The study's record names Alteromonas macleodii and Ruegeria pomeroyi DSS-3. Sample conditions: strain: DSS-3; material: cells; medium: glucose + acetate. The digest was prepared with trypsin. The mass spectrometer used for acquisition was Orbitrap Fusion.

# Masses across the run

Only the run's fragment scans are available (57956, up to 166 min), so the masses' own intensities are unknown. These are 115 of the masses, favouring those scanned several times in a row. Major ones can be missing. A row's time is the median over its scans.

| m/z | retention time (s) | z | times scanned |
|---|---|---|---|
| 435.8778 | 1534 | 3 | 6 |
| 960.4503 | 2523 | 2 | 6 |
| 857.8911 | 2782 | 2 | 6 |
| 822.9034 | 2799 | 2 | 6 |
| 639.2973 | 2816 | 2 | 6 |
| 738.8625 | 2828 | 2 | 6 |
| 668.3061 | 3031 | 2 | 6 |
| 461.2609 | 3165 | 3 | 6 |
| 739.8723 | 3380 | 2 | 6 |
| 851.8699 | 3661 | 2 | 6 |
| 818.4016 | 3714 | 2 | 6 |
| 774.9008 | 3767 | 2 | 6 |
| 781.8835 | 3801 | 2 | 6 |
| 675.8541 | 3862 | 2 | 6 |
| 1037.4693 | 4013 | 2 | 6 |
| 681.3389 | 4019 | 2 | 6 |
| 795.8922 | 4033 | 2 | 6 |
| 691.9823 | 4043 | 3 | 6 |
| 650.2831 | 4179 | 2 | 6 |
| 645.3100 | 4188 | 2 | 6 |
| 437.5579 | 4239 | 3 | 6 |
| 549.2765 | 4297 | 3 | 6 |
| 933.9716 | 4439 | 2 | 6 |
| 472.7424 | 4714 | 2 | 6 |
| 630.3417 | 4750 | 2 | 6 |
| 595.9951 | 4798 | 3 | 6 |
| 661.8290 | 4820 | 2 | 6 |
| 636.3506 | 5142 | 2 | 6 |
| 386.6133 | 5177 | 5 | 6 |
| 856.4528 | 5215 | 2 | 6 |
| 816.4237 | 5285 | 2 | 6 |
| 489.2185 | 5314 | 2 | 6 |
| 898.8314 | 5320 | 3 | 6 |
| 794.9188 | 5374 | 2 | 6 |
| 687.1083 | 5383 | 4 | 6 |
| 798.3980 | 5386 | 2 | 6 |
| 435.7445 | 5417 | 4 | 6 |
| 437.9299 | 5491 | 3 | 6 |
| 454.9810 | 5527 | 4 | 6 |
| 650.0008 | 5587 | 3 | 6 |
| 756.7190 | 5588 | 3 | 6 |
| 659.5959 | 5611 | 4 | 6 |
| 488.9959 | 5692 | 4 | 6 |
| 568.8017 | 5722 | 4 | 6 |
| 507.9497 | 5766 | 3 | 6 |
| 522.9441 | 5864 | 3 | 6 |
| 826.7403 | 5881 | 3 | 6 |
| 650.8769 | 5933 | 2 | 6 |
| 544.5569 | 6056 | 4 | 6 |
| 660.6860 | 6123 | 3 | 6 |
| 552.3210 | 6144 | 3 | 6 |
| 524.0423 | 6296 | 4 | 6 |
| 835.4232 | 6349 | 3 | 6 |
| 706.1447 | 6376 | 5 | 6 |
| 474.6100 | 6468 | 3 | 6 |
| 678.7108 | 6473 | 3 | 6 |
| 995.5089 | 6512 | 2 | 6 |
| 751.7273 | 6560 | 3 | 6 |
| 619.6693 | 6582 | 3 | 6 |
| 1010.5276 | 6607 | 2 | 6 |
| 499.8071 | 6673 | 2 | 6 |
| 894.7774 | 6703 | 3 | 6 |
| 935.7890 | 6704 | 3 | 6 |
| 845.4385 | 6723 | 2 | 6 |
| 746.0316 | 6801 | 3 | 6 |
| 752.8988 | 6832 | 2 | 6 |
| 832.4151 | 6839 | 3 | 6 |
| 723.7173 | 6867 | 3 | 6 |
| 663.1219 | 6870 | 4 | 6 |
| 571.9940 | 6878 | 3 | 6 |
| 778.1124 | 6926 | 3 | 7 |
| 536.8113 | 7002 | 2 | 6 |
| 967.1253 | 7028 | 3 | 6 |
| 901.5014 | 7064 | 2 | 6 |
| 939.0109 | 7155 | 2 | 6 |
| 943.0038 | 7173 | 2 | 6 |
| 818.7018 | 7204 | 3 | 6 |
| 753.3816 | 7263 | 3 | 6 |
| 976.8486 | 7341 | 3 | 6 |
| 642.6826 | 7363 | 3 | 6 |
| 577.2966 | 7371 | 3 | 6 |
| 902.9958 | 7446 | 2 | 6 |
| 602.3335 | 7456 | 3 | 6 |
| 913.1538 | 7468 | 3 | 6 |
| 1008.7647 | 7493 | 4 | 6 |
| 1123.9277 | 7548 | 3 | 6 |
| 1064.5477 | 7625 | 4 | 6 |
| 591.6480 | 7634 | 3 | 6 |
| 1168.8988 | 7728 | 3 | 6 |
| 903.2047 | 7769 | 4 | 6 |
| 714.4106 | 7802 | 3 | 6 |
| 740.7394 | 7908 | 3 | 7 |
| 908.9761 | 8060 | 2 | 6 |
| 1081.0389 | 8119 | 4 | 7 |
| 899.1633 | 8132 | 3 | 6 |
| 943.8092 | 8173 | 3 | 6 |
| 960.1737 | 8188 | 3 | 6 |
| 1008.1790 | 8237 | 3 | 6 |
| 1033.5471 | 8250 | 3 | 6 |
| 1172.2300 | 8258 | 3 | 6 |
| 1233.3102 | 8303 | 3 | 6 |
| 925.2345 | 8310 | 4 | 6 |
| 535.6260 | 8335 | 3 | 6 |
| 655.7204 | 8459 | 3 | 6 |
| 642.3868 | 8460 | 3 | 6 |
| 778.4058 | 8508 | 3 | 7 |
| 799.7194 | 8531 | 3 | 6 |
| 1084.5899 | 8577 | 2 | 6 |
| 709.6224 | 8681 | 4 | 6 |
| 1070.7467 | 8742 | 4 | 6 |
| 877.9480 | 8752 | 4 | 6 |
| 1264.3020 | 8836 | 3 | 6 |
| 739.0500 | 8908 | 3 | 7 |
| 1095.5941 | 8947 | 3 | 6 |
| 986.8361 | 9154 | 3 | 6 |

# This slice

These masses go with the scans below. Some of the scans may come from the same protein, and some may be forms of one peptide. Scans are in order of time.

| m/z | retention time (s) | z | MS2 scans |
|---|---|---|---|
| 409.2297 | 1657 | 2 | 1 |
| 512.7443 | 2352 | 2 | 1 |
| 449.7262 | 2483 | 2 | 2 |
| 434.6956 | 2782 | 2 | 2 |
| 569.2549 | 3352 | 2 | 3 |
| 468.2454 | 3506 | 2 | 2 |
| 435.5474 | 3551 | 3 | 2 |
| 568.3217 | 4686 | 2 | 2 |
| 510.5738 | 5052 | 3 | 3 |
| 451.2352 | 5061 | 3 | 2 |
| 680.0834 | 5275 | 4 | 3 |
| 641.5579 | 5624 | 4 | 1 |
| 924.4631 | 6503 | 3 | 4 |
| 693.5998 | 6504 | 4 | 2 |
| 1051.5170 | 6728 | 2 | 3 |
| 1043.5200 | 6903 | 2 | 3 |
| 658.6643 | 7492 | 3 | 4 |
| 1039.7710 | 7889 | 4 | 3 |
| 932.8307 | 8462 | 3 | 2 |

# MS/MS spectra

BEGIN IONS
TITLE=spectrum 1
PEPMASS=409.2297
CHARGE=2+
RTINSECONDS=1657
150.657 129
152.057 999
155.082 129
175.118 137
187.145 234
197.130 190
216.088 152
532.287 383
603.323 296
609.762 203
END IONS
Peak annotations: y1 at 175.118, y6 at 532.287, y7 at 603.323, b2-H2O at 197.130, a2 at 187.145
Hits:
1) ITAGAGTAR 90%
From: Vitamin B12-dependent ribonucleotide reductase (SPO3194, Q5LNK9)

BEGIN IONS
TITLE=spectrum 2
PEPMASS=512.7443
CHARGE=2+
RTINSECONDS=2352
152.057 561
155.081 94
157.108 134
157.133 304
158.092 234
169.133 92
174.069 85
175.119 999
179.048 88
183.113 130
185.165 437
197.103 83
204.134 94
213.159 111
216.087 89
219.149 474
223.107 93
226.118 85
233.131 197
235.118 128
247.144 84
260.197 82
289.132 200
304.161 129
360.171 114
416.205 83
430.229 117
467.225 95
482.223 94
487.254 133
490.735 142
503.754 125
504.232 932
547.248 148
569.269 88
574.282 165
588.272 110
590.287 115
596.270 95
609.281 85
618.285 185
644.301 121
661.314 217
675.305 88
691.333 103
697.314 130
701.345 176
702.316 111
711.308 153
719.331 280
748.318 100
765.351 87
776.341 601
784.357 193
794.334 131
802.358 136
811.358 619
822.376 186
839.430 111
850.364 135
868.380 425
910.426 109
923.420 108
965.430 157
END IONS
Peak annotations: y1 at 175.119, y5 at 609.281, y7 at 811.358, y8 at 868.380, b4 at 416.205, b5 at 547.248, b6 at 618.285, b7 at 719.331, b7^2 at 360.171, b8 at 850.364, y1-H2O at 157.108, y1-NH3 at 158.092, y2-NH3 at 289.132, y7-NH3 at 794.334, b2-NH3 at 197.103, a6 at 590.287, a7 at 691.333, a8 at 822.376, precursor-NH3^2 at 504.232
Hits:
1) RGAMMATMR 99%
From: Vitamin B12-dependent ribonucleotide reductase (SPO3194, Q5LNK9)
Looks chimeric with: VFDSSGPEGK (2+, m/z 511.74): y2 at 204.134, b2 at 247.144, y4 at 430.229, y6 at 574.282, y7 at 661.314, y8 at 776.341

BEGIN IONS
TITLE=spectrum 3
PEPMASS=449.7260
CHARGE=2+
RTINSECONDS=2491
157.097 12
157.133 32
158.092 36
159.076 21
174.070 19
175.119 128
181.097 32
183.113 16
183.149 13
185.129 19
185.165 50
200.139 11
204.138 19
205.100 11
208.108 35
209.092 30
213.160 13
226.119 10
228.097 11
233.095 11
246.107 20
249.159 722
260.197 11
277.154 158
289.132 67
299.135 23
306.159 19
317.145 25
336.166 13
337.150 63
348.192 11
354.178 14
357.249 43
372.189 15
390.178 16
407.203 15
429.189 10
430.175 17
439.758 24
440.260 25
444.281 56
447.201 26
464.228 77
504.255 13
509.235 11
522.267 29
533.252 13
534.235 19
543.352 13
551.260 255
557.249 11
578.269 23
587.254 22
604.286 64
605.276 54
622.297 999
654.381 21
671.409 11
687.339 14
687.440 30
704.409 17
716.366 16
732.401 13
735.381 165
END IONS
Peak annotations: y1 at 175.119, y2 at 306.159, y3 at 407.203, y4 at 464.228, y5 at 551.260, y6 at 622.297, y7 at 735.381, b2 at 277.154, b3 at 348.192, y1-NH3 at 158.092, y2-NH3 at 289.132, y3-NH3 at 390.178, y4-NH3 at 447.201, y5-H2O at 533.252, y5-NH3 at 534.235, y6-H2O at 604.286, y6-NH3 at 605.276, a2 at 249.159, internal LA-CO at 157.133, internal AS at 159.076, internal LA at 185.129, internal TM-CO at 205.100, internal SGT-H2O at 228.097, internal TM at 233.095, internal SGT at 246.107, internal ASGT at 317.145
Hits:
1) YLASGTMR 99%
From: Vitamin B12-dependent ribonucleotide reductase (SPO3194, Q5LNK9)
Looks chimeric with: QPQVSPLK (2+, m/z 448.76): b2 at 226.119, y2 at 260.197, b3 at 354.178, y3 at 357.249, y4 at 444.281, y5 at 543.352, y6 at 671.409

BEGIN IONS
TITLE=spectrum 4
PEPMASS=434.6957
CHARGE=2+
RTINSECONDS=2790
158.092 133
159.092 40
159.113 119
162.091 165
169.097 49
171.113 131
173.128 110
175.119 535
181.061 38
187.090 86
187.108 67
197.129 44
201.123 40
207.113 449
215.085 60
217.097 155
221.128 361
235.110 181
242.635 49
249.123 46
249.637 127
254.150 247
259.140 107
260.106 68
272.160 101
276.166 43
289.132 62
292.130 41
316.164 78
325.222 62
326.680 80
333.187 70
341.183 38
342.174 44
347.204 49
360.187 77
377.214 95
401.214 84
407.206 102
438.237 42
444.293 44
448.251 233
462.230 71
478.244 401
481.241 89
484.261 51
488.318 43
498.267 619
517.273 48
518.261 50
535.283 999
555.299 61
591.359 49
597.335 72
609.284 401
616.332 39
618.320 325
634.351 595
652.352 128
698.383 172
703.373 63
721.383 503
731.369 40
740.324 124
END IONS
Against scan 2, this peptide measures about 156.10 Da lighter. The peaks in common include scan 2's y1 and y5. Moved by the same mass: scan 2's b4 to 260.106 (b3 here).
Peak annotations: y1 at 175.119, y3 at 407.206, y4 at 478.244, y5 at 609.284, y6 at 740.324, b3 at 260.106, y1-NH3 at 158.092, y2-NH3 at 289.132
Hits:
1) GAMMATMR 99%
From: Vitamin B12-dependent ribonucleotide reductase (SPO3194, Q5LNK9)
Looks chimeric with: FSVSATTR (2+, m/z 434.73): y2 at 276.166, y3 at 377.214, y4 at 448.251, y5 at 535.283, y6 at 634.351, y7 at 721.383

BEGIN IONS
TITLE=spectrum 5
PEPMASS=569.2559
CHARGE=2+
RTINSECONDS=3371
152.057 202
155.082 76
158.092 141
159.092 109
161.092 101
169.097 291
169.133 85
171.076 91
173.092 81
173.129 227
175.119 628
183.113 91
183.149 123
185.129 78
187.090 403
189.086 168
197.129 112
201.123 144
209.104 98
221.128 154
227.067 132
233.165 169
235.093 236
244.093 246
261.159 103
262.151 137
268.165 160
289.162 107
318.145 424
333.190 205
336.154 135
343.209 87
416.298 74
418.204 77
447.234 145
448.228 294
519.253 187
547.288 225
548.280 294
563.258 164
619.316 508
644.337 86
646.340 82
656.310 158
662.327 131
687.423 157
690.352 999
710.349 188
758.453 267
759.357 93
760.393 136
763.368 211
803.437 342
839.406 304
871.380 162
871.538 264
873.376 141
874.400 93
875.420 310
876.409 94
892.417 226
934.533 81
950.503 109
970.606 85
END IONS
Peak annotations: y1 at 175.119, y2 at 262.151, y3 at 333.190, y5 at 547.288, y6 at 646.340, y7 at 760.393, y8 at 875.420, y1-NH3 at 158.092, a2 at 235.093
Hits:
1) MMDNVVDASR 99%
From: Vitamin B12-dependent ribonucleotide reductase (SPO3194, Q5LNK9)

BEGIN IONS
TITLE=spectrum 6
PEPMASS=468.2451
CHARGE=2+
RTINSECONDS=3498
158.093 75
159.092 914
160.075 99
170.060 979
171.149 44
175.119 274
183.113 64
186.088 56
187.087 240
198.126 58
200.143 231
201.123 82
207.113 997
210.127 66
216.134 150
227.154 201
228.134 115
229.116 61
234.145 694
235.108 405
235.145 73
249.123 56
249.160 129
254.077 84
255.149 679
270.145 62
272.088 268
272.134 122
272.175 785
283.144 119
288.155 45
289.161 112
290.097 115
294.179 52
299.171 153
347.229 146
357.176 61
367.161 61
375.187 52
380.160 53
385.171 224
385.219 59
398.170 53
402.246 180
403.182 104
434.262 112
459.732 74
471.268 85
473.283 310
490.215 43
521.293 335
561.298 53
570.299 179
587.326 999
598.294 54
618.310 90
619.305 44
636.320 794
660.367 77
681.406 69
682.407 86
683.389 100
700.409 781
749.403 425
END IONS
Peak annotations: y2 at 234.145, y3 at 347.229, y4 at 434.262, y5 at 521.293, y6 at 636.320, y7 at 749.403, y2-H2O at 216.134, y6-H2O at 618.310, a2 at 272.175, precursor-NH3^2 at 459.732, internal SSI-H2O at 270.145, internal DSS-H2O at 272.088, internal SSI at 288.155, internal DSS at 290.097, internal SSIS at 375.187, internal IDSS at 403.182, imm W at 159.092
Hits:
1) WIDSSISK 99%
From: Vitamin B12-dependent ribonucleotide reductase (SPO3194, Q5LNK9)
Looks chimeric with: AYINALNR (2+, m/z 467.76): y1 at 175.119, b2 at 235.108, y2 at 289.161, y3 at 402.246, y4 at 473.283, y5 at 587.326, y6 at 700.409

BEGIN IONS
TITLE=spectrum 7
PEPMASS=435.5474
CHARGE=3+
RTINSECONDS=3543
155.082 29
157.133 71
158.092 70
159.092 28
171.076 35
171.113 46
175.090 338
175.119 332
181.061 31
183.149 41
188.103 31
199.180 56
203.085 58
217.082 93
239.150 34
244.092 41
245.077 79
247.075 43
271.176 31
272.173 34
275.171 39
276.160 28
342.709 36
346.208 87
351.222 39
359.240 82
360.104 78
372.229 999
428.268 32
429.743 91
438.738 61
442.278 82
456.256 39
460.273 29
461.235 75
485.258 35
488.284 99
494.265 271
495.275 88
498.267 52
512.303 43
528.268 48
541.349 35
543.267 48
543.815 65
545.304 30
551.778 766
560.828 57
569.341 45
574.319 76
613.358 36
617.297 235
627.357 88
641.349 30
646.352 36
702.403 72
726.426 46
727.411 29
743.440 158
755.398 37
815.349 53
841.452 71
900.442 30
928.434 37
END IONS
Peak annotations: y1 at 175.119, y3 at 359.240, y4 at 488.284, y6^2 at 372.229, y7^2 at 429.743, y8^2 at 494.265, y9^2 at 551.778, y10^2 at 617.297, b2 at 203.085, y1-NH3 at 158.092, y2-NH3 at 271.176, y5-NH3 at 627.357, y6-NH3 at 726.426, y7-NH3 at 841.452, y8-H2O^2 at 485.258, y9-NH3^2 at 543.267, a2 at 175.090, internal DE-CO at 217.082, internal DE at 245.077, internal MD at 247.075, internal DED at 360.104, internal VREA at 456.256
Hits:
1) AMDEDVREAIR 99%
From: Vitamin B12-dependent ribonucleotide reductase (SPO3194, Q5LNK9)
Looks chimeric with: KIKDMILDAGAK (3+, m/z 434.92): y3 at 275.171, y4 at 346.208, y5 at 461.235, y6 at 574.319

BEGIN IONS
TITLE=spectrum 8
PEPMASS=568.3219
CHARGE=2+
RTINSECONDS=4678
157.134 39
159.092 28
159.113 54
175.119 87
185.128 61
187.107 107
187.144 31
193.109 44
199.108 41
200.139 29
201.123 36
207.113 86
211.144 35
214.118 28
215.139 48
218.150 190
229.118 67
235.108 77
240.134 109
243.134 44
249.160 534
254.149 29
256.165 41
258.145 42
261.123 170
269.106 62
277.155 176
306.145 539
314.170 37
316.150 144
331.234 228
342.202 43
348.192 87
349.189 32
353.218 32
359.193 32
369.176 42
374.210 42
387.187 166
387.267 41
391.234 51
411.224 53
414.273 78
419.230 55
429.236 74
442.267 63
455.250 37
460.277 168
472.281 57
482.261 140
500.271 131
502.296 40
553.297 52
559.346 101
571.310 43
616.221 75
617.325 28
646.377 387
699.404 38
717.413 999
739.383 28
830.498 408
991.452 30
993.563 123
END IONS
Peak annotations: y2 at 218.150, y3 at 331.234, y4 at 460.277, y5 at 559.346, y6 at 646.377, y7 at 717.413, y8 at 830.498, y9 at 993.563, b3 at 306.145, b4 at 419.230, y2-H2O at 200.139, y2-NH3 at 201.123, y4-H2O at 442.267, y7-H2O at 699.404, a4 at 391.234, internal LA-CO at 157.134, internal SV-CO at 159.113, internal LA at 185.128, internal SV at 187.107, internal AY-CO at 207.113, internal EL-CO at 215.139, internal VE at 229.118, internal AY at 235.108, internal ASV-H2O at 240.134, internal EL at 243.134, internal YL-CO at 249.160, internal ASV at 258.145, internal YL at 277.155, internal ELA at 314.170, internal SVE at 316.150, internal VEL at 342.202, internal AYL at 348.192, internal ASVE at 387.187, internal SVEL at 429.236
Hits:
1) AAYLASVELAK 99%
From: Vitamin B12-dependent ribonucleotide reductase (SPO3194, Q5LNK9)
Looks chimeric with: HMMTDLTPEKDGQINHNMEDDVIR (5+, m/z 568.66): y1 at 175.119, b2 at 269.106, y4 at 502.296, b5 at 616.221, y5 at 617.325, y8 at 991.452

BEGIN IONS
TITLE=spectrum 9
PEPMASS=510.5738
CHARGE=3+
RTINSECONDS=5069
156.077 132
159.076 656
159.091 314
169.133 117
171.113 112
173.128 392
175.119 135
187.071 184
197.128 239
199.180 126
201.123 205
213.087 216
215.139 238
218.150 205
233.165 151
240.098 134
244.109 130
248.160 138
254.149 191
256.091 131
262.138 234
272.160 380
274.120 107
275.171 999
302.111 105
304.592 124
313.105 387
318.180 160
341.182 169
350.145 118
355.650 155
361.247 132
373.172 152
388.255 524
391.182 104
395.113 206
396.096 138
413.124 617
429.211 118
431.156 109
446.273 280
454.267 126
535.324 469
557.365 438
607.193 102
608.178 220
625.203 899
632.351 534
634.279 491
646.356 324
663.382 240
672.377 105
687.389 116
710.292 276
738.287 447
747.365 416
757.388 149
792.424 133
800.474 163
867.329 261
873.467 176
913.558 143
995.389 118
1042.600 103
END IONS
Peak annotations: y2 at 218.150, y3 at 275.171, y4 at 388.255, y5 at 535.324, y6 at 663.382, y7 at 792.424, b3 at 413.124, b5 at 625.203, b5^2 at 313.105, b6 at 738.287, b7 at 867.329, b8 at 995.389, y2-NH3 at 201.123, y6-NH3 at 646.356, b3-H2O at 395.113, b5-H2O at 607.193, a6 at 710.292, internal FIG at 318.180, internal DHP at 350.145
Hits:
1) C[+57.0215]DHPDIEQFIGAK 99%
From: Vitamin B12-dependent ribonucleotide reductase (SPO3194, Q5LNK9)
Looks chimeric with: TGLLGWEDK (2+, m/z 509.76): b2 at 159.076, y2 at 262.138, b3 at 272.160, y3 at 391.182, y5 at 634.279, y6 at 747.365, b7 at 757.388

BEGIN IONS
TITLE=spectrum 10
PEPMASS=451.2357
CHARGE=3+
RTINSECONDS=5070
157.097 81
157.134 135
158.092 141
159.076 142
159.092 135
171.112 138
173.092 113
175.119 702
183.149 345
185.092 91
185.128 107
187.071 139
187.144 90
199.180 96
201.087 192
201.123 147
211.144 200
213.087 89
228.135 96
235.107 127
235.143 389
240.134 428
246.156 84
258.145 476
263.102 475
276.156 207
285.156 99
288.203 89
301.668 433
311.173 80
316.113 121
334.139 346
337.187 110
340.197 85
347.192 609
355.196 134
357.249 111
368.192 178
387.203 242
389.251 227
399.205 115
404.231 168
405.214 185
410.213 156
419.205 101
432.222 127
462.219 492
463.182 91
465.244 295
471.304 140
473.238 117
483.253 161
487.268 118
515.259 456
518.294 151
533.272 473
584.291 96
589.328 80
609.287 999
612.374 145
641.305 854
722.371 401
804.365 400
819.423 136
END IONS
Peak annotations: y2 at 276.156, y3 at 347.192, y4 at 462.219, y5 at 609.287, y6 at 722.371, y7 at 819.423, y7^2 at 410.213, b2 at 258.145, b5 at 533.272, b2-H2O at 240.134, b4-H2O at 368.192, b4-NH3^2 at 185.092, b5-H2O at 515.259, internal DAE at 316.113, internal FDA at 334.139, internal KGAF at 404.231, internal FDAE at 463.182, internal PLFD at 473.238
Hits:
1) EKGAFPLFDAEK 99%
From: Vitamin B12-dependent ribonucleotide reductase (SPO3194, Q5LNK9)

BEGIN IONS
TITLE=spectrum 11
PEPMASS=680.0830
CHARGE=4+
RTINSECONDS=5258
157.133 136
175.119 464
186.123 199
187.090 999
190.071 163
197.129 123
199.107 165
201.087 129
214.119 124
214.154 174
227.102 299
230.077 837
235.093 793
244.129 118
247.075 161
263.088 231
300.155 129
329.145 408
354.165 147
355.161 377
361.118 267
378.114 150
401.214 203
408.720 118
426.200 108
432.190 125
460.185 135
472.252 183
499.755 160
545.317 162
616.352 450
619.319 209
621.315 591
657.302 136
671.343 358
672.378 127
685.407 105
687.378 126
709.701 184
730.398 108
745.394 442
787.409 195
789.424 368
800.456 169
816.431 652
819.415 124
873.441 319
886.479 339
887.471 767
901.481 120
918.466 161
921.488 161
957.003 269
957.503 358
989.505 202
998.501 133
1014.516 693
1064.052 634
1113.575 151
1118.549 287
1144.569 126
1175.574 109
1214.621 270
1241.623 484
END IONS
Peak annotations: y1 at 175.119, y4 at 545.317, y5 at 616.352, y6 at 745.394, y7 at 816.431, y7^2 at 408.720, y8 at 887.471, y10 at 1144.569, y11 at 1241.623, y11^2 at 621.315, y16^2 at 921.488, y17^2 at 957.003, y18^2 at 1014.516, y19^2 at 1064.052, y19^3 at 709.701, y20^2 at 1113.575, b2 at 263.088, b3 at 378.114, y9-NH3 at 998.501, y9-NH3^2 at 499.755, a2 at 235.093, internal NV-CO at 186.123, internal PE-CO at 199.107, internal AE at 201.087, internal NV at 214.119, internal PE at 227.102, internal DN at 230.077, internal MD at 247.075, internal DNV at 329.145, internal PEQ at 355.161, internal MDN at 361.118, internal PEQA at 426.200, internal MDNV at 460.185, y17^2 isotope at 957.503
Hits:
1) MMDNVVDASRFPLPEQAAEAQNKR 99%
From: Vitamin B12-dependent ribonucleotide reductase (SPO3194, Q5LNK9)

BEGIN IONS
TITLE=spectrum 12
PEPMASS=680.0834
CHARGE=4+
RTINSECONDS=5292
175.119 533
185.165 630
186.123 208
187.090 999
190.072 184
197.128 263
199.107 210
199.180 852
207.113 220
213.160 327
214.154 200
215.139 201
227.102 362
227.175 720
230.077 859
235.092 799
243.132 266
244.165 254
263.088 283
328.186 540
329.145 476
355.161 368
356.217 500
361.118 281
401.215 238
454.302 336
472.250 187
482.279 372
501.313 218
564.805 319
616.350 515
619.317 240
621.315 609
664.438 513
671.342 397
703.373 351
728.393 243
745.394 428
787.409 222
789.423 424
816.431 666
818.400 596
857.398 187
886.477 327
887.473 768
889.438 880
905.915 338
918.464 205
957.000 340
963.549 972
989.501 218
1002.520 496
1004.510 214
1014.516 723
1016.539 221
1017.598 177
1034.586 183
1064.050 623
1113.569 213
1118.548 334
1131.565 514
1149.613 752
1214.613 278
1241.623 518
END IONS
The same precursor as scan 11. Recurring here: that scan's y6, y7, y8, y11, y11^2, y17^2, y18^2 and y19^2.
Peak annotations: y1 at 175.119, y5 at 616.350, y6 at 745.394, y7 at 816.431, y8 at 887.473, y11 at 1241.623, y11^2 at 621.315, y17^2 at 957.000, y18^2 at 1014.516, y19^2 at 1064.050, b2 at 263.088, a2 at 235.092, internal DNV at 329.145, internal PEQ at 355.161, internal MDN at 361.118
Hits:
1) MMDNVVDASRFPLPEQAAEAQNKR 90%
From: Vitamin B12-dependent ribonucleotide reductase (SPO3194, Q5LNK9)

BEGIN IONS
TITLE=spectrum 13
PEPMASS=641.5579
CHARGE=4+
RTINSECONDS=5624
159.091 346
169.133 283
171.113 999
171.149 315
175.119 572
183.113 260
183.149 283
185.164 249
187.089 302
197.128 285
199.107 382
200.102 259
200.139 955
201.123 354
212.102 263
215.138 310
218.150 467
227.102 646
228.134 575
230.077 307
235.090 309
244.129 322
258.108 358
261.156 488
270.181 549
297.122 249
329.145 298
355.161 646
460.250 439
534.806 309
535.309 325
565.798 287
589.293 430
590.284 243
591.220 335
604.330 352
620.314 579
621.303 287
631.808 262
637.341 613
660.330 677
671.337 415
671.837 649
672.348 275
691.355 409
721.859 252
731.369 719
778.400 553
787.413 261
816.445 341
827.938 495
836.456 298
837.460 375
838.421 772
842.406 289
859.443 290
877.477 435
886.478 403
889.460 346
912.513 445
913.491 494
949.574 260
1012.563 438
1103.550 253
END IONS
Peak annotations: y2 at 261.156, y4 at 460.250, y5 at 589.293, y6 at 660.330, y7 at 731.369, y13^2 at 721.859, b5 at 591.220, y2-NH3 at 244.129, y8-NH3 at 842.406, a2 at 235.090
Hits:
1) MMDNVVDASRFPLPEQAAEAQNK as its M+2 isotope 85%
From: Vitamin B12-dependent ribonucleotide reductase (SPO3194, Q5LNK9)

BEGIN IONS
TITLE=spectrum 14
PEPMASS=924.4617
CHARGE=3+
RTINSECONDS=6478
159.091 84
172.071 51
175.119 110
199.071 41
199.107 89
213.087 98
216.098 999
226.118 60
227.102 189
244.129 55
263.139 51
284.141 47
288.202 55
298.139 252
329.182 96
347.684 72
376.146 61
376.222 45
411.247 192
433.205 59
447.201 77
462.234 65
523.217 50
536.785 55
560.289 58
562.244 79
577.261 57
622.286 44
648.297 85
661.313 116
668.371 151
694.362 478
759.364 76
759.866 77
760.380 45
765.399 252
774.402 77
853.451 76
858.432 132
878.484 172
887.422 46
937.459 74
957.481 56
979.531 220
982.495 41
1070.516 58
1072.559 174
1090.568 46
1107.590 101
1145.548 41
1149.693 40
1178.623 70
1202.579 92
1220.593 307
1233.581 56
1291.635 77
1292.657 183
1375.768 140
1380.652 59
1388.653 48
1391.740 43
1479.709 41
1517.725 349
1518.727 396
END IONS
Peak annotations: y1 at 175.119, y3 at 411.247, y6 at 694.362, y6^2 at 347.684, y7 at 765.399, y8 at 878.484, y9 at 979.531, y10 at 1107.590, y11 at 1178.623, y12 at 1292.657, y13 at 1391.740, y17^2 at 957.481, b2 at 244.129, b4 at 462.234, b5 at 577.261, b6 at 648.297, b8 at 858.432, b10 at 1070.516, b11 at 1233.581, b12 at 1380.652, b13 at 1479.709, y10-NH3 at 1090.568, b2-H2O at 226.118, b2-NH3 at 227.102, internal PDYF at 523.217, internal PDYFV at 622.286
Hits:
1) DKFADAPLPDYFVNAQTLAPADHVR 99%
From: Vitamin B12-dependent ribonucleotide reductase (SPO3194, Q5LNK9)

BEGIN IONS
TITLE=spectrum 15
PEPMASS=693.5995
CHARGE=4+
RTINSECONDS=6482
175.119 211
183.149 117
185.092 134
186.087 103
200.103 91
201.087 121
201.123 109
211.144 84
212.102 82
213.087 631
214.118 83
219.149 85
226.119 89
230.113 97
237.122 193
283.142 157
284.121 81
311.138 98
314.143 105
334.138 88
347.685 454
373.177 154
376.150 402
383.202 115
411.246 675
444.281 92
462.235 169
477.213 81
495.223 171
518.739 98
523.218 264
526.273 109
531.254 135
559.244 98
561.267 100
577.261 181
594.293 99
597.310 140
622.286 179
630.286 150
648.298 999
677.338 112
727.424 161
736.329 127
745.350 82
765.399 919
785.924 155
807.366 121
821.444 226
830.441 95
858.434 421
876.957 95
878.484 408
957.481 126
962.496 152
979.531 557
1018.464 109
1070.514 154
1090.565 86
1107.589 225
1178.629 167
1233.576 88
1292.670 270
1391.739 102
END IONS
The same neutral mass as scan 14, in a different charge state and at about the same time. Shared peaks include that scan's y7, y8, y9, y10, y11, y12, y13 and y17^2.
Peak annotations: y1 at 175.119, y3 at 411.246, y4 at 526.273, y5 at 597.310, y6^2 at 347.685, y7 at 765.399, y7^2 at 383.202, y8 at 878.484, y9 at 979.531, y10 at 1107.589, y11 at 1178.629, y12 at 1292.670, y13 at 1391.739, y17^2 at 957.481, b4 at 462.235, b5 at 577.261, b6 at 648.298, b7 at 745.350, b7^2 at 373.177, b8 at 858.434, b10 at 1070.514, b11 at 1233.576, y6-NH3 at 677.338, y9-NH3 at 962.496, y10-NH3 at 1090.565, b2-H2O at 226.119, b5-H2O at 559.244, b6-H2O at 630.286, a8 at 830.441, internal PL-CO at 183.149, internal PD-CO at 185.092, internal NA at 186.087, internal AQ at 200.103, internal PL at 211.144, internal QT-H2O at 212.102, internal PD at 213.087, internal VN at 214.118, internal QT at 230.113, internal YF-CO at 283.142, internal DAP at 284.121, internal YF at 311.138, internal NAQ at 314.143, internal FAD at 334.138, internal PDY at 376.150, internal PDYF at 523.218, internal PDYFV at 622.286, internal PDYFVN at 736.329
Hits:
1) DKFADAPLPDYFVNAQTLAPADHVR 99%
From: Vitamin B12-dependent ribonucleotide reductase (SPO3194, Q5LNK9)

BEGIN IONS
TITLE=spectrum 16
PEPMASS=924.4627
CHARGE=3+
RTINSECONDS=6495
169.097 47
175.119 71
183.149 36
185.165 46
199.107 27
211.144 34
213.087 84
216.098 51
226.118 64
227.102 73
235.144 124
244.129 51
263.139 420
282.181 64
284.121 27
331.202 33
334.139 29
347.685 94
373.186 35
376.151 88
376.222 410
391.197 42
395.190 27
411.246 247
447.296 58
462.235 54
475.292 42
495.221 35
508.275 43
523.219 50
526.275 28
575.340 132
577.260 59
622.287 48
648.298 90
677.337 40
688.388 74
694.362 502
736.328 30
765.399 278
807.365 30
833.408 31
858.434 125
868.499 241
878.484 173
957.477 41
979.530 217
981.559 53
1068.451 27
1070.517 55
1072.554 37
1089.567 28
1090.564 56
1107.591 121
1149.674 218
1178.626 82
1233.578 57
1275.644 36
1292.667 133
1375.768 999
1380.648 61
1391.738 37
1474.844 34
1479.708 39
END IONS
Same neutral mass as scan 15, at another charge and at about the same time. Shared peaks include that scan's y7, y8, y9, y10, y11, y12, y13 and y17^2.
Peak annotations: y1 at 175.119, y3 at 411.246, y4 at 526.275, y6 at 694.362, y6^2 at 347.685, y7 at 765.399, y8 at 878.484, y9 at 979.530, y10 at 1107.591, y11 at 1178.626, y12 at 1292.667, y13 at 1391.738, y17^2 at 957.477, b2 at 244.129, b3 at 391.197, b4 at 462.235, b5 at 577.260, b6 at 648.298, b8 at 858.434, b10 at 1070.517, b11 at 1233.578, b12 at 1380.648, b13 at 1479.708, y6-NH3 at 677.337, y10-NH3 at 1090.564, y12-NH3 at 1275.644, b2-H2O at 226.118, b2-NH3 at 227.102, internal AP at 169.097, internal PL-CO at 183.149, internal PL at 211.144, internal PD at 213.087, internal APL at 282.181, internal FAD at 334.139, internal PDY at 376.151, internal PDYF at 523.219, internal PDYFV at 622.287, internal PDYFVN at 736.328
Hits:
1) DKFADAPLPDYFVNAQTLAPADHVR 99%
From: Vitamin B12-dependent ribonucleotide reductase (SPO3194, Q5LNK9)

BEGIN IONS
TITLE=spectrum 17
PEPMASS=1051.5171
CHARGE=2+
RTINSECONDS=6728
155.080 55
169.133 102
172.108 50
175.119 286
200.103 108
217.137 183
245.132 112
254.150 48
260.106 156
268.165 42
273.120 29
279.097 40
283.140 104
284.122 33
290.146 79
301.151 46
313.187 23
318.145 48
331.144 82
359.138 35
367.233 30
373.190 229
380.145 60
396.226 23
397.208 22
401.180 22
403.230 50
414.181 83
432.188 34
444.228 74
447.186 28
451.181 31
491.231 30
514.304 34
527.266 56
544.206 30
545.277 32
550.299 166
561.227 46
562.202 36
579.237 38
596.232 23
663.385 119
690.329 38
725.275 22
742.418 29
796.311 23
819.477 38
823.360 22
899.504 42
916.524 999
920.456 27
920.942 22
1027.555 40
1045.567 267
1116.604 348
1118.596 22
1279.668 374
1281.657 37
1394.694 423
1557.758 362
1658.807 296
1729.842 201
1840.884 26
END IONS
Peak annotations: y1 at 175.119, y2 at 290.146, y3 at 403.230, y4 at 550.299, y5 at 663.385, y7 at 819.477, y8 at 916.524, y9 at 1045.567, y10 at 1116.604, y11 at 1279.668, y12 at 1394.694, y13 at 1557.758, y14 at 1658.807, y15 at 1729.842, b2 at 245.132, b3 at 373.190, b4 at 444.228, b5 at 545.277, b7 at 823.360, y2-NH3 at 273.120, y8-NH3 at 899.504, y9-H2O at 1027.555, y16-NH3 at 1840.884, y16-H2O^2 at 920.456, y16-NH3^2 at 920.942, b5-H2O at 527.266, b6-H2O at 690.329, a2 at 217.137, internal PG at 155.080, internal QA-CO at 172.108, internal QA at 200.103, internal PGV at 254.150, internal MQ at 260.106, internal YD at 279.097, internal QAT-H2O at 283.140, internal EPG at 284.122, internal QAT at 301.151, internal MQA at 331.144, internal PGVI at 367.233, internal TYD at 380.145, internal MQAT at 432.188, internal ATYD at 451.181, internal PGVIF at 514.304
Hits:
1) IMQATYDYAEPGVIFIDR 99%
From: Vitamin B12-dependent ribonucleotide reductase (SPO3194, Q5LNK9)

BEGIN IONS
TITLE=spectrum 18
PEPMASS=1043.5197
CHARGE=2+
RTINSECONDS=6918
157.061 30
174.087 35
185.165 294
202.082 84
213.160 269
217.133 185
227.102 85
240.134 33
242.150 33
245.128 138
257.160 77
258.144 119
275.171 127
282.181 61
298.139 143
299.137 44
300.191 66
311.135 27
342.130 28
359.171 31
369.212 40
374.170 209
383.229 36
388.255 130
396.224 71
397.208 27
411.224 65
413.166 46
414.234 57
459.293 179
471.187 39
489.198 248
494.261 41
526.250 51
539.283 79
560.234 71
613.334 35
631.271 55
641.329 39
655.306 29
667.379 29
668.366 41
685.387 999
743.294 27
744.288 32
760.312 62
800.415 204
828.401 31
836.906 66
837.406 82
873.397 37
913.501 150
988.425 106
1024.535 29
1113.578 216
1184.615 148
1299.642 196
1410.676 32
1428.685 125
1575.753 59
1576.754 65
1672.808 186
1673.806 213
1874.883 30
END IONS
Peak annotations: y2 at 275.171, y3 at 388.255, y4 at 459.293, y6 at 685.387, y7 at 800.415, y8 at 913.501, y10 at 1113.578, y11 at 1184.615, y12 at 1299.642, y13 at 1428.685, y14 at 1575.753, y15 at 1672.808, y15^2 at 836.906, b2 at 213.160, b3 at 300.191, b4 at 414.234, y2-H2O at 257.160, y2-NH3 at 258.144, y6-H2O at 667.379, y6-NH3 at 668.366, y9-H2O at 1024.535, y13-H2O at 1410.676, b3-H2O at 282.181, b4-H2O at 396.224, b4-NH3 at 397.208, b5-NH3 at 494.261, b6-NH3 at 641.329, a2 at 185.165, internal SN-CO at 174.087, internal SN at 202.082, internal PF-CO at 217.133, internal PE at 227.102, internal LQ at 242.150, internal PF at 245.128, internal PEA at 298.139, internal SNP at 299.137, internal DPE at 342.130, internal NPF at 359.171, internal PFE at 374.170, internal PEAL at 411.224, internal DPEA at 413.166, internal PFED at 489.198, internal PEALQ at 539.283, internal PFEDA at 560.234, internal PFEDAA at 631.271, y15^2 isotope at 837.406, y14 isotope at 1576.754, y15 isotope at 1673.806
Hits:
1) LVSNPFEDAAELDPEALQK 99%
From: Vitamin B12-dependent ribonucleotide reductase (SPO3194, Q5LNK9)

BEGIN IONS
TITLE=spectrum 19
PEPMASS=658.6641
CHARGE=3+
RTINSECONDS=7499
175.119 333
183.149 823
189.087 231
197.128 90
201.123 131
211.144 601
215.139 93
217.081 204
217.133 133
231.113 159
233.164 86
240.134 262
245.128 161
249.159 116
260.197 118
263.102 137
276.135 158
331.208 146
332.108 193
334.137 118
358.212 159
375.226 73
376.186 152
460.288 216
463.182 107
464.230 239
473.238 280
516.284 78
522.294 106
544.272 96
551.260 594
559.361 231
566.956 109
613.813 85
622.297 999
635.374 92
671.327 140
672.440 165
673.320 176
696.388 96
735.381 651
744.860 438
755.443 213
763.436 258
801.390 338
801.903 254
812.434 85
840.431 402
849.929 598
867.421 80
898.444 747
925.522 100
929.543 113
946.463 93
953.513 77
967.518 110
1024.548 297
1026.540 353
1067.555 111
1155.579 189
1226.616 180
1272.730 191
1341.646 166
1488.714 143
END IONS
Compared with scan 3, the neutral mass is about 1075.53 Da heavier. Recurring here: scan 3's y1, y4, y5, y6 and y7.
Peak annotations: y1 at 175.119, y4 at 464.230, y5 at 551.260, y6 at 622.297, y7 at 735.381, y8 at 898.444, y9 at 1026.540, y10 at 1155.579, y11 at 1226.616, y11^2 at 613.813, y12 at 1341.646, y12^2 at 671.327, y13 at 1488.714, y13^2 at 744.860, y15^2 at 849.929, y15^3 at 566.956, b3 at 276.135, internal PL-CO at 183.149, internal PL at 211.144, internal FP-CO at 217.133, internal FP at 245.128, internal FD at 263.102, internal FDA at 334.137, internal FPL at 358.212, internal LFD at 376.186, internal FDAE at 463.182, internal PLFD at 473.238, internal PLFDAE at 673.320
Hits:
1) GAFPLFDAEKYLASGTMR 99%
From: Vitamin B12-dependent ribonucleotide reductase (SPO3194, Q5LNK9)

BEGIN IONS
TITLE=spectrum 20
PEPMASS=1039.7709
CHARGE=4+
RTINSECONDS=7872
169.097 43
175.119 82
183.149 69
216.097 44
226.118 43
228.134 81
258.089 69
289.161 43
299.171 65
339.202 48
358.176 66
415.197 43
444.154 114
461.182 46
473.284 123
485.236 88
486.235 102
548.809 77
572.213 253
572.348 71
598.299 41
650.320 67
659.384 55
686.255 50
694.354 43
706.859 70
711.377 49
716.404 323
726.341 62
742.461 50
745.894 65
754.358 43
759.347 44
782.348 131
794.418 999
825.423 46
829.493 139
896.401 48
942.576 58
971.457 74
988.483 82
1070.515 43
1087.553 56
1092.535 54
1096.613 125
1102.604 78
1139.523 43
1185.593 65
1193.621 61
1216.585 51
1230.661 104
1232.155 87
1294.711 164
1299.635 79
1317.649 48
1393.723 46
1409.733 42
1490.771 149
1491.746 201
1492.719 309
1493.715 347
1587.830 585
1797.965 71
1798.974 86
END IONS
Peak annotations: y1 at 175.119, y4 at 473.284, y5 at 572.348, y6 at 659.384, y7 at 716.404, y8 at 829.493, y9 at 942.576, y10 at 1102.604, y12 at 1230.661, y13 at 1393.723, y14 at 1490.771, y14^2 at 745.894, y15 at 1587.830, y15^2 at 794.418, y17 at 1797.965, b2 at 228.134, b3 at 299.171, b6 at 598.299, b7 at 711.377, b8 at 825.423, b9 at 988.483, b10 at 1087.553, b11 at 1216.585, b12 at 1317.649, b7-NH3 at 694.354, b9-NH3 at 971.457, b12-H2O at 1299.635, internal TN at 216.097, internal QP at 226.118, internal PC[+57.0215] at 258.089, internal QPL at 339.202, internal PPY at 358.176, internal PPYG at 415.197, internal PC[+57.0215]GE at 444.154, internal PPYGA at 486.235, internal PC[+57.0215]GEQ at 572.213, y17 isotope at 1798.974
Hits:
1) INAANNLNYVETIAATNPC[+57.0215]GEQPLPPYGAC[+57.0215]LLGSVNLAR 99%
From: Vitamin B12-dependent ribonucleotide reductase (SPO3194, Q5LNK9)

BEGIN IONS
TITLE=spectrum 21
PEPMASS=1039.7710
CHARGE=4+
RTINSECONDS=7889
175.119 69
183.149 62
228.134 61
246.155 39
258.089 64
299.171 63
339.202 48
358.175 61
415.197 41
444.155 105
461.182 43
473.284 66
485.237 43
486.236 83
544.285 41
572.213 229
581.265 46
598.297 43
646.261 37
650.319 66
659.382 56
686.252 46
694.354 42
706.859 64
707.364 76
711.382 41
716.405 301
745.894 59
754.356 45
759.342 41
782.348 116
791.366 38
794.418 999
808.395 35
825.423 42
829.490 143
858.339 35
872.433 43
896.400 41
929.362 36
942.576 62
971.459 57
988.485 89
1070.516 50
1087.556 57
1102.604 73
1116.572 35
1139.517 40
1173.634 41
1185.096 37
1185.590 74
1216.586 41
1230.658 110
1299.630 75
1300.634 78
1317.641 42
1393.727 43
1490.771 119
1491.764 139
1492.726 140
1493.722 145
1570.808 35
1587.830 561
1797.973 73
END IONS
The same precursor as scan 20 and at about the same time. The peaks in common include scan 20's y10, y12, y13, y14, y14^2, y15, y15^2 and y17.
Peak annotations: y1 at 175.119, y2 at 246.155, y4 at 473.284, y6 at 659.382, y7 at 716.405, y8 at 829.490, y9 at 942.576, y10 at 1102.604, y11 at 1173.634, y12 at 1230.658, y13 at 1393.727, y14 at 1490.771, y14^2 at 745.894, y15 at 1587.830, y15^2 at 794.418, y17 at 1797.973, y22^2 at 1185.096, b2 at 228.134, b3 at 299.171, b6 at 598.297, b7 at 711.382, b8 at 825.423, b9 at 988.485, b10 at 1087.556, b11 at 1216.586, b12 at 1317.641, y15-NH3 at 1570.808, b6-NH3 at 581.265, b7-NH3 at 694.354, b8-NH3 at 808.395, b9-NH3 at 971.459, b10-NH3 at 1070.516, b12-H2O at 1299.630, b12-NH3 at 1300.634, internal PC[+57.0215] at 258.089, internal QPL at 339.202, internal PPY at 358.175, internal PPYG at 415.197, internal PC[+57.0215]GE at 444.155, internal PPYGA at 486.236, internal PC[+57.0215]GEQ at 572.213, internal PPYGAC[+57.0215] at 646.261, y22^2 isotope at 1185.590, y14 isotope at 1491.764
Hits:
1) INAANNLNYVETIAATNPC[+57.0215]GEQPLPPYGAC[+57.0215]LLGSVNLAR 99%
From: Vitamin B12-dependent ribonucleotide reductase (SPO3194, Q5LNK9)

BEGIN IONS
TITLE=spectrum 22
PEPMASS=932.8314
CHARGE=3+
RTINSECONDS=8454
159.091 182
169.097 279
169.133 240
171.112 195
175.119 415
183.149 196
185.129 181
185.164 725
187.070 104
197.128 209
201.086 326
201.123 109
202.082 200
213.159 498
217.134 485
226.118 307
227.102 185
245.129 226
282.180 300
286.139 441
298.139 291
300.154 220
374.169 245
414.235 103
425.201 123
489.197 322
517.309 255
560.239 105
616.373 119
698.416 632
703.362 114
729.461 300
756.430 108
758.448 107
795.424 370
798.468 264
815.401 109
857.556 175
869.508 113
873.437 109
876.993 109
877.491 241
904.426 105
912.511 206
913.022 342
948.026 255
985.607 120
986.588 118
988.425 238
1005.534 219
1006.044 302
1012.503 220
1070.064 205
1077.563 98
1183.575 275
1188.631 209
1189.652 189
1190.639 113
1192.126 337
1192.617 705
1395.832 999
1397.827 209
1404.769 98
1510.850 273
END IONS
Relative to scan 18, the neutral mass is about 710.45 Da heavier. Shared peaks include that scan's b2 and b4. Shifted by that mass, divided by the ion's charge: that scan's y2 to 985.607 (y9 here), y6 to 1395.832 (y13 here), y7 to 1510.850 (y14 here), y15^2 to 1192.126 (y22^2 here).
Peak annotations: y1 at 175.119, y5 at 517.309, y6 at 616.373, y7 at 729.461, y8 at 857.556, y9 at 985.607, y13 at 1395.832, y13^2 at 698.416, y14 at 1510.850, y16^2 at 876.993, y17^2 at 912.511, y18^2 at 948.026, y19^2 at 1005.534, y20^2 at 1070.064, y22^2 at 1192.126, b2 at 213.159, b4 at 414.235, b3-H2O at 282.180, a2 at 185.164, internal PEA at 298.139, internal PFE at 374.169, internal PFED at 489.197, y19^2 isotope at 1006.044, y22^2 isotope at 1192.617
Hits:
1) LVSNPFEDAAELDPEALQKLVATAVR 99%
From: Vitamin B12-dependent ribonucleotide reductase (SPO3194, Q5LNK9)

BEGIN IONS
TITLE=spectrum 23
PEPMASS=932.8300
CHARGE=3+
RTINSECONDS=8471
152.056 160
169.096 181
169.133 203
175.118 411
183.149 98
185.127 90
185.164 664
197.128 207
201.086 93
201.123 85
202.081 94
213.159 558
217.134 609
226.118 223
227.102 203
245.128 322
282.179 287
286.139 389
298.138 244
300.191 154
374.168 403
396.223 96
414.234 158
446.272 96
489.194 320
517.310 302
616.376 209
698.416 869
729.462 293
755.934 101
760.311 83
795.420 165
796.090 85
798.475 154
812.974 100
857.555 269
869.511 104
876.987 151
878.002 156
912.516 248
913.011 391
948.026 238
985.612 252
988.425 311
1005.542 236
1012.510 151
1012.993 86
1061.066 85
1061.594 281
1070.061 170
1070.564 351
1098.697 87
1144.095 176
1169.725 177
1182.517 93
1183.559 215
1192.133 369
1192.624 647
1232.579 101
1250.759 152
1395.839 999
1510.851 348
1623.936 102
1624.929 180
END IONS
The same precursor as scan 22 and at about the same time. The peaks in common include scan 22's y13^2, y14, y16^2, y17^2, y18^2, y19^2, y20^2 and y22^2.
Peak annotations: y1 at 175.118, y4 at 446.272, y5 at 517.310, y6 at 616.376, y7 at 729.462, y8 at 857.555, y9 at 985.612, y10 at 1098.697, y11 at 1169.725, y13 at 1395.839, y13^2 at 698.416, y14 at 1510.851, y14^2 at 755.934, y15 at 1623.936, y16^2 at 876.987, y17^2 at 912.516, y18^2 at 948.026, y19^2 at 1005.542, y20^2 at 1070.061, y22^2 at 1192.133, b2 at 213.159, b3 at 300.191, b4 at 414.234, y20-H2O^2 at 1061.066, b3-H2O at 282.179, b4-H2O at 396.223, a2 at 185.164, internal AL at 185.127, internal AE at 201.086, internal SN at 202.081, internal PF-CO at 217.134, internal PE at 227.102, internal PF at 245.128, internal PEA at 298.138, internal PFE at 374.168, internal PFED at 489.194, y17^2 isotope at 913.011, y20^2 isotope at 1070.564, y15 isotope at 1624.929
Hits:
1) LVSNPFEDAAELDPEALQKLVATAVR 99%
From: Vitamin B12-dependent ribonucleotide reductase (SPO3194, Q5LNK9)

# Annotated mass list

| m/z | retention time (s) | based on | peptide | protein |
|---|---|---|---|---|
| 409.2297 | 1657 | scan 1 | ITAGAGTAR | Vitamin B12-dependent ribonucleotide reductase (Q5LNK9) |
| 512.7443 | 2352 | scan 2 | RGAMMATMR | Vitamin B12-dependent ribonucleotide reductase (Q5LNK9) |
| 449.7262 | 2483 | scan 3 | YLASGTMR | Vitamin B12-dependent ribonucleotide reductase (Q5LNK9) |
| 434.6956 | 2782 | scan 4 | GAMMATMR | Vitamin B12-dependent ribonucleotide reductase (Q5LNK9) |
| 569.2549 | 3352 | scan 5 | MMDNVVDASR | Vitamin B12-dependent ribonucleotide reductase (Q5LNK9) |
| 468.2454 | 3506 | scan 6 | WIDSSISK | Vitamin B12-dependent ribonucleotide reductase (Q5LNK9) |
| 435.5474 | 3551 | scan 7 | AMDEDVREAIR | Vitamin B12-dependent ribonucleotide reductase (Q5LNK9) |
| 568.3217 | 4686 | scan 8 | AAYLASVELAK | Vitamin B12-dependent ribonucleotide reductase (Q5LNK9) |
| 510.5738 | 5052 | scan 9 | C[+57.0215]DHPDIEQFIGAK | Vitamin B12-dependent ribonucleotide reductase (Q5LNK9) |
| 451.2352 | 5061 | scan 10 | EKGAFPLFDAEK | Vitamin B12-dependent ribonucleotide reductase (Q5LNK9) |
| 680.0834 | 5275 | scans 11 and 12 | MMDNVVDASRFPLPEQAAEAQNKR | Vitamin B12-dependent ribonucleotide reductase (Q5LNK9) |
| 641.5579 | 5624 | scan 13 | MMDNVVDASRFPLPEQAAEAQNK as its M+2 isotope | Vitamin B12-dependent ribonucleotide reductase (Q5LNK9) |
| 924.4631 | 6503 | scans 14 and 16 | DKFADAPLPDYFVNAQTLAPADHVR | Vitamin B12-dependent ribonucleotide reductase (Q5LNK9) |
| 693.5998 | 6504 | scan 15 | DKFADAPLPDYFVNAQTLAPADHVR | Vitamin B12-dependent ribonucleotide reductase (Q5LNK9) |
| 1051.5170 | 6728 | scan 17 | IMQATYDYAEPGVIFIDR | Vitamin B12-dependent ribonucleotide reductase (Q5LNK9) |
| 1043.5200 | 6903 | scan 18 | LVSNPFEDAAELDPEALQK | Vitamin B12-dependent ribonucleotide reductase (Q5LNK9) |
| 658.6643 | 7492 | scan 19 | GAFPLFDAEKYLASGTMR | Vitamin B12-dependent ribonucleotide reductase (Q5LNK9) |
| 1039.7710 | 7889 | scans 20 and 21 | INAANNLNYVETIAATNPC[+57.0215]GEQPLPPYGAC[+57.0215]LLGSVNLAR | Vitamin B12-dependent ribonucleotide reductase (Q5LNK9) |
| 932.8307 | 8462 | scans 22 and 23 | LVSNPFEDAAELDPEALQKLVATAVR | Vitamin B12-dependent ribonucleotide reductase (Q5LNK9) |

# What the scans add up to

- Scans 1, 2, 3, 4, 5, 6, 7, 8, 9, 10, 11, 12, 13, 14, 15, 16, 17, 18, 19, 20, 21, 22 and 23: 18 peptides of Vitamin B12-dependent ribonucleotide reductase (SPO3194, Q5LNK9). These scans cover residues 71-79, 161-182, 232-338, 377-418, 481-505 and 513-520 of its 760 residues.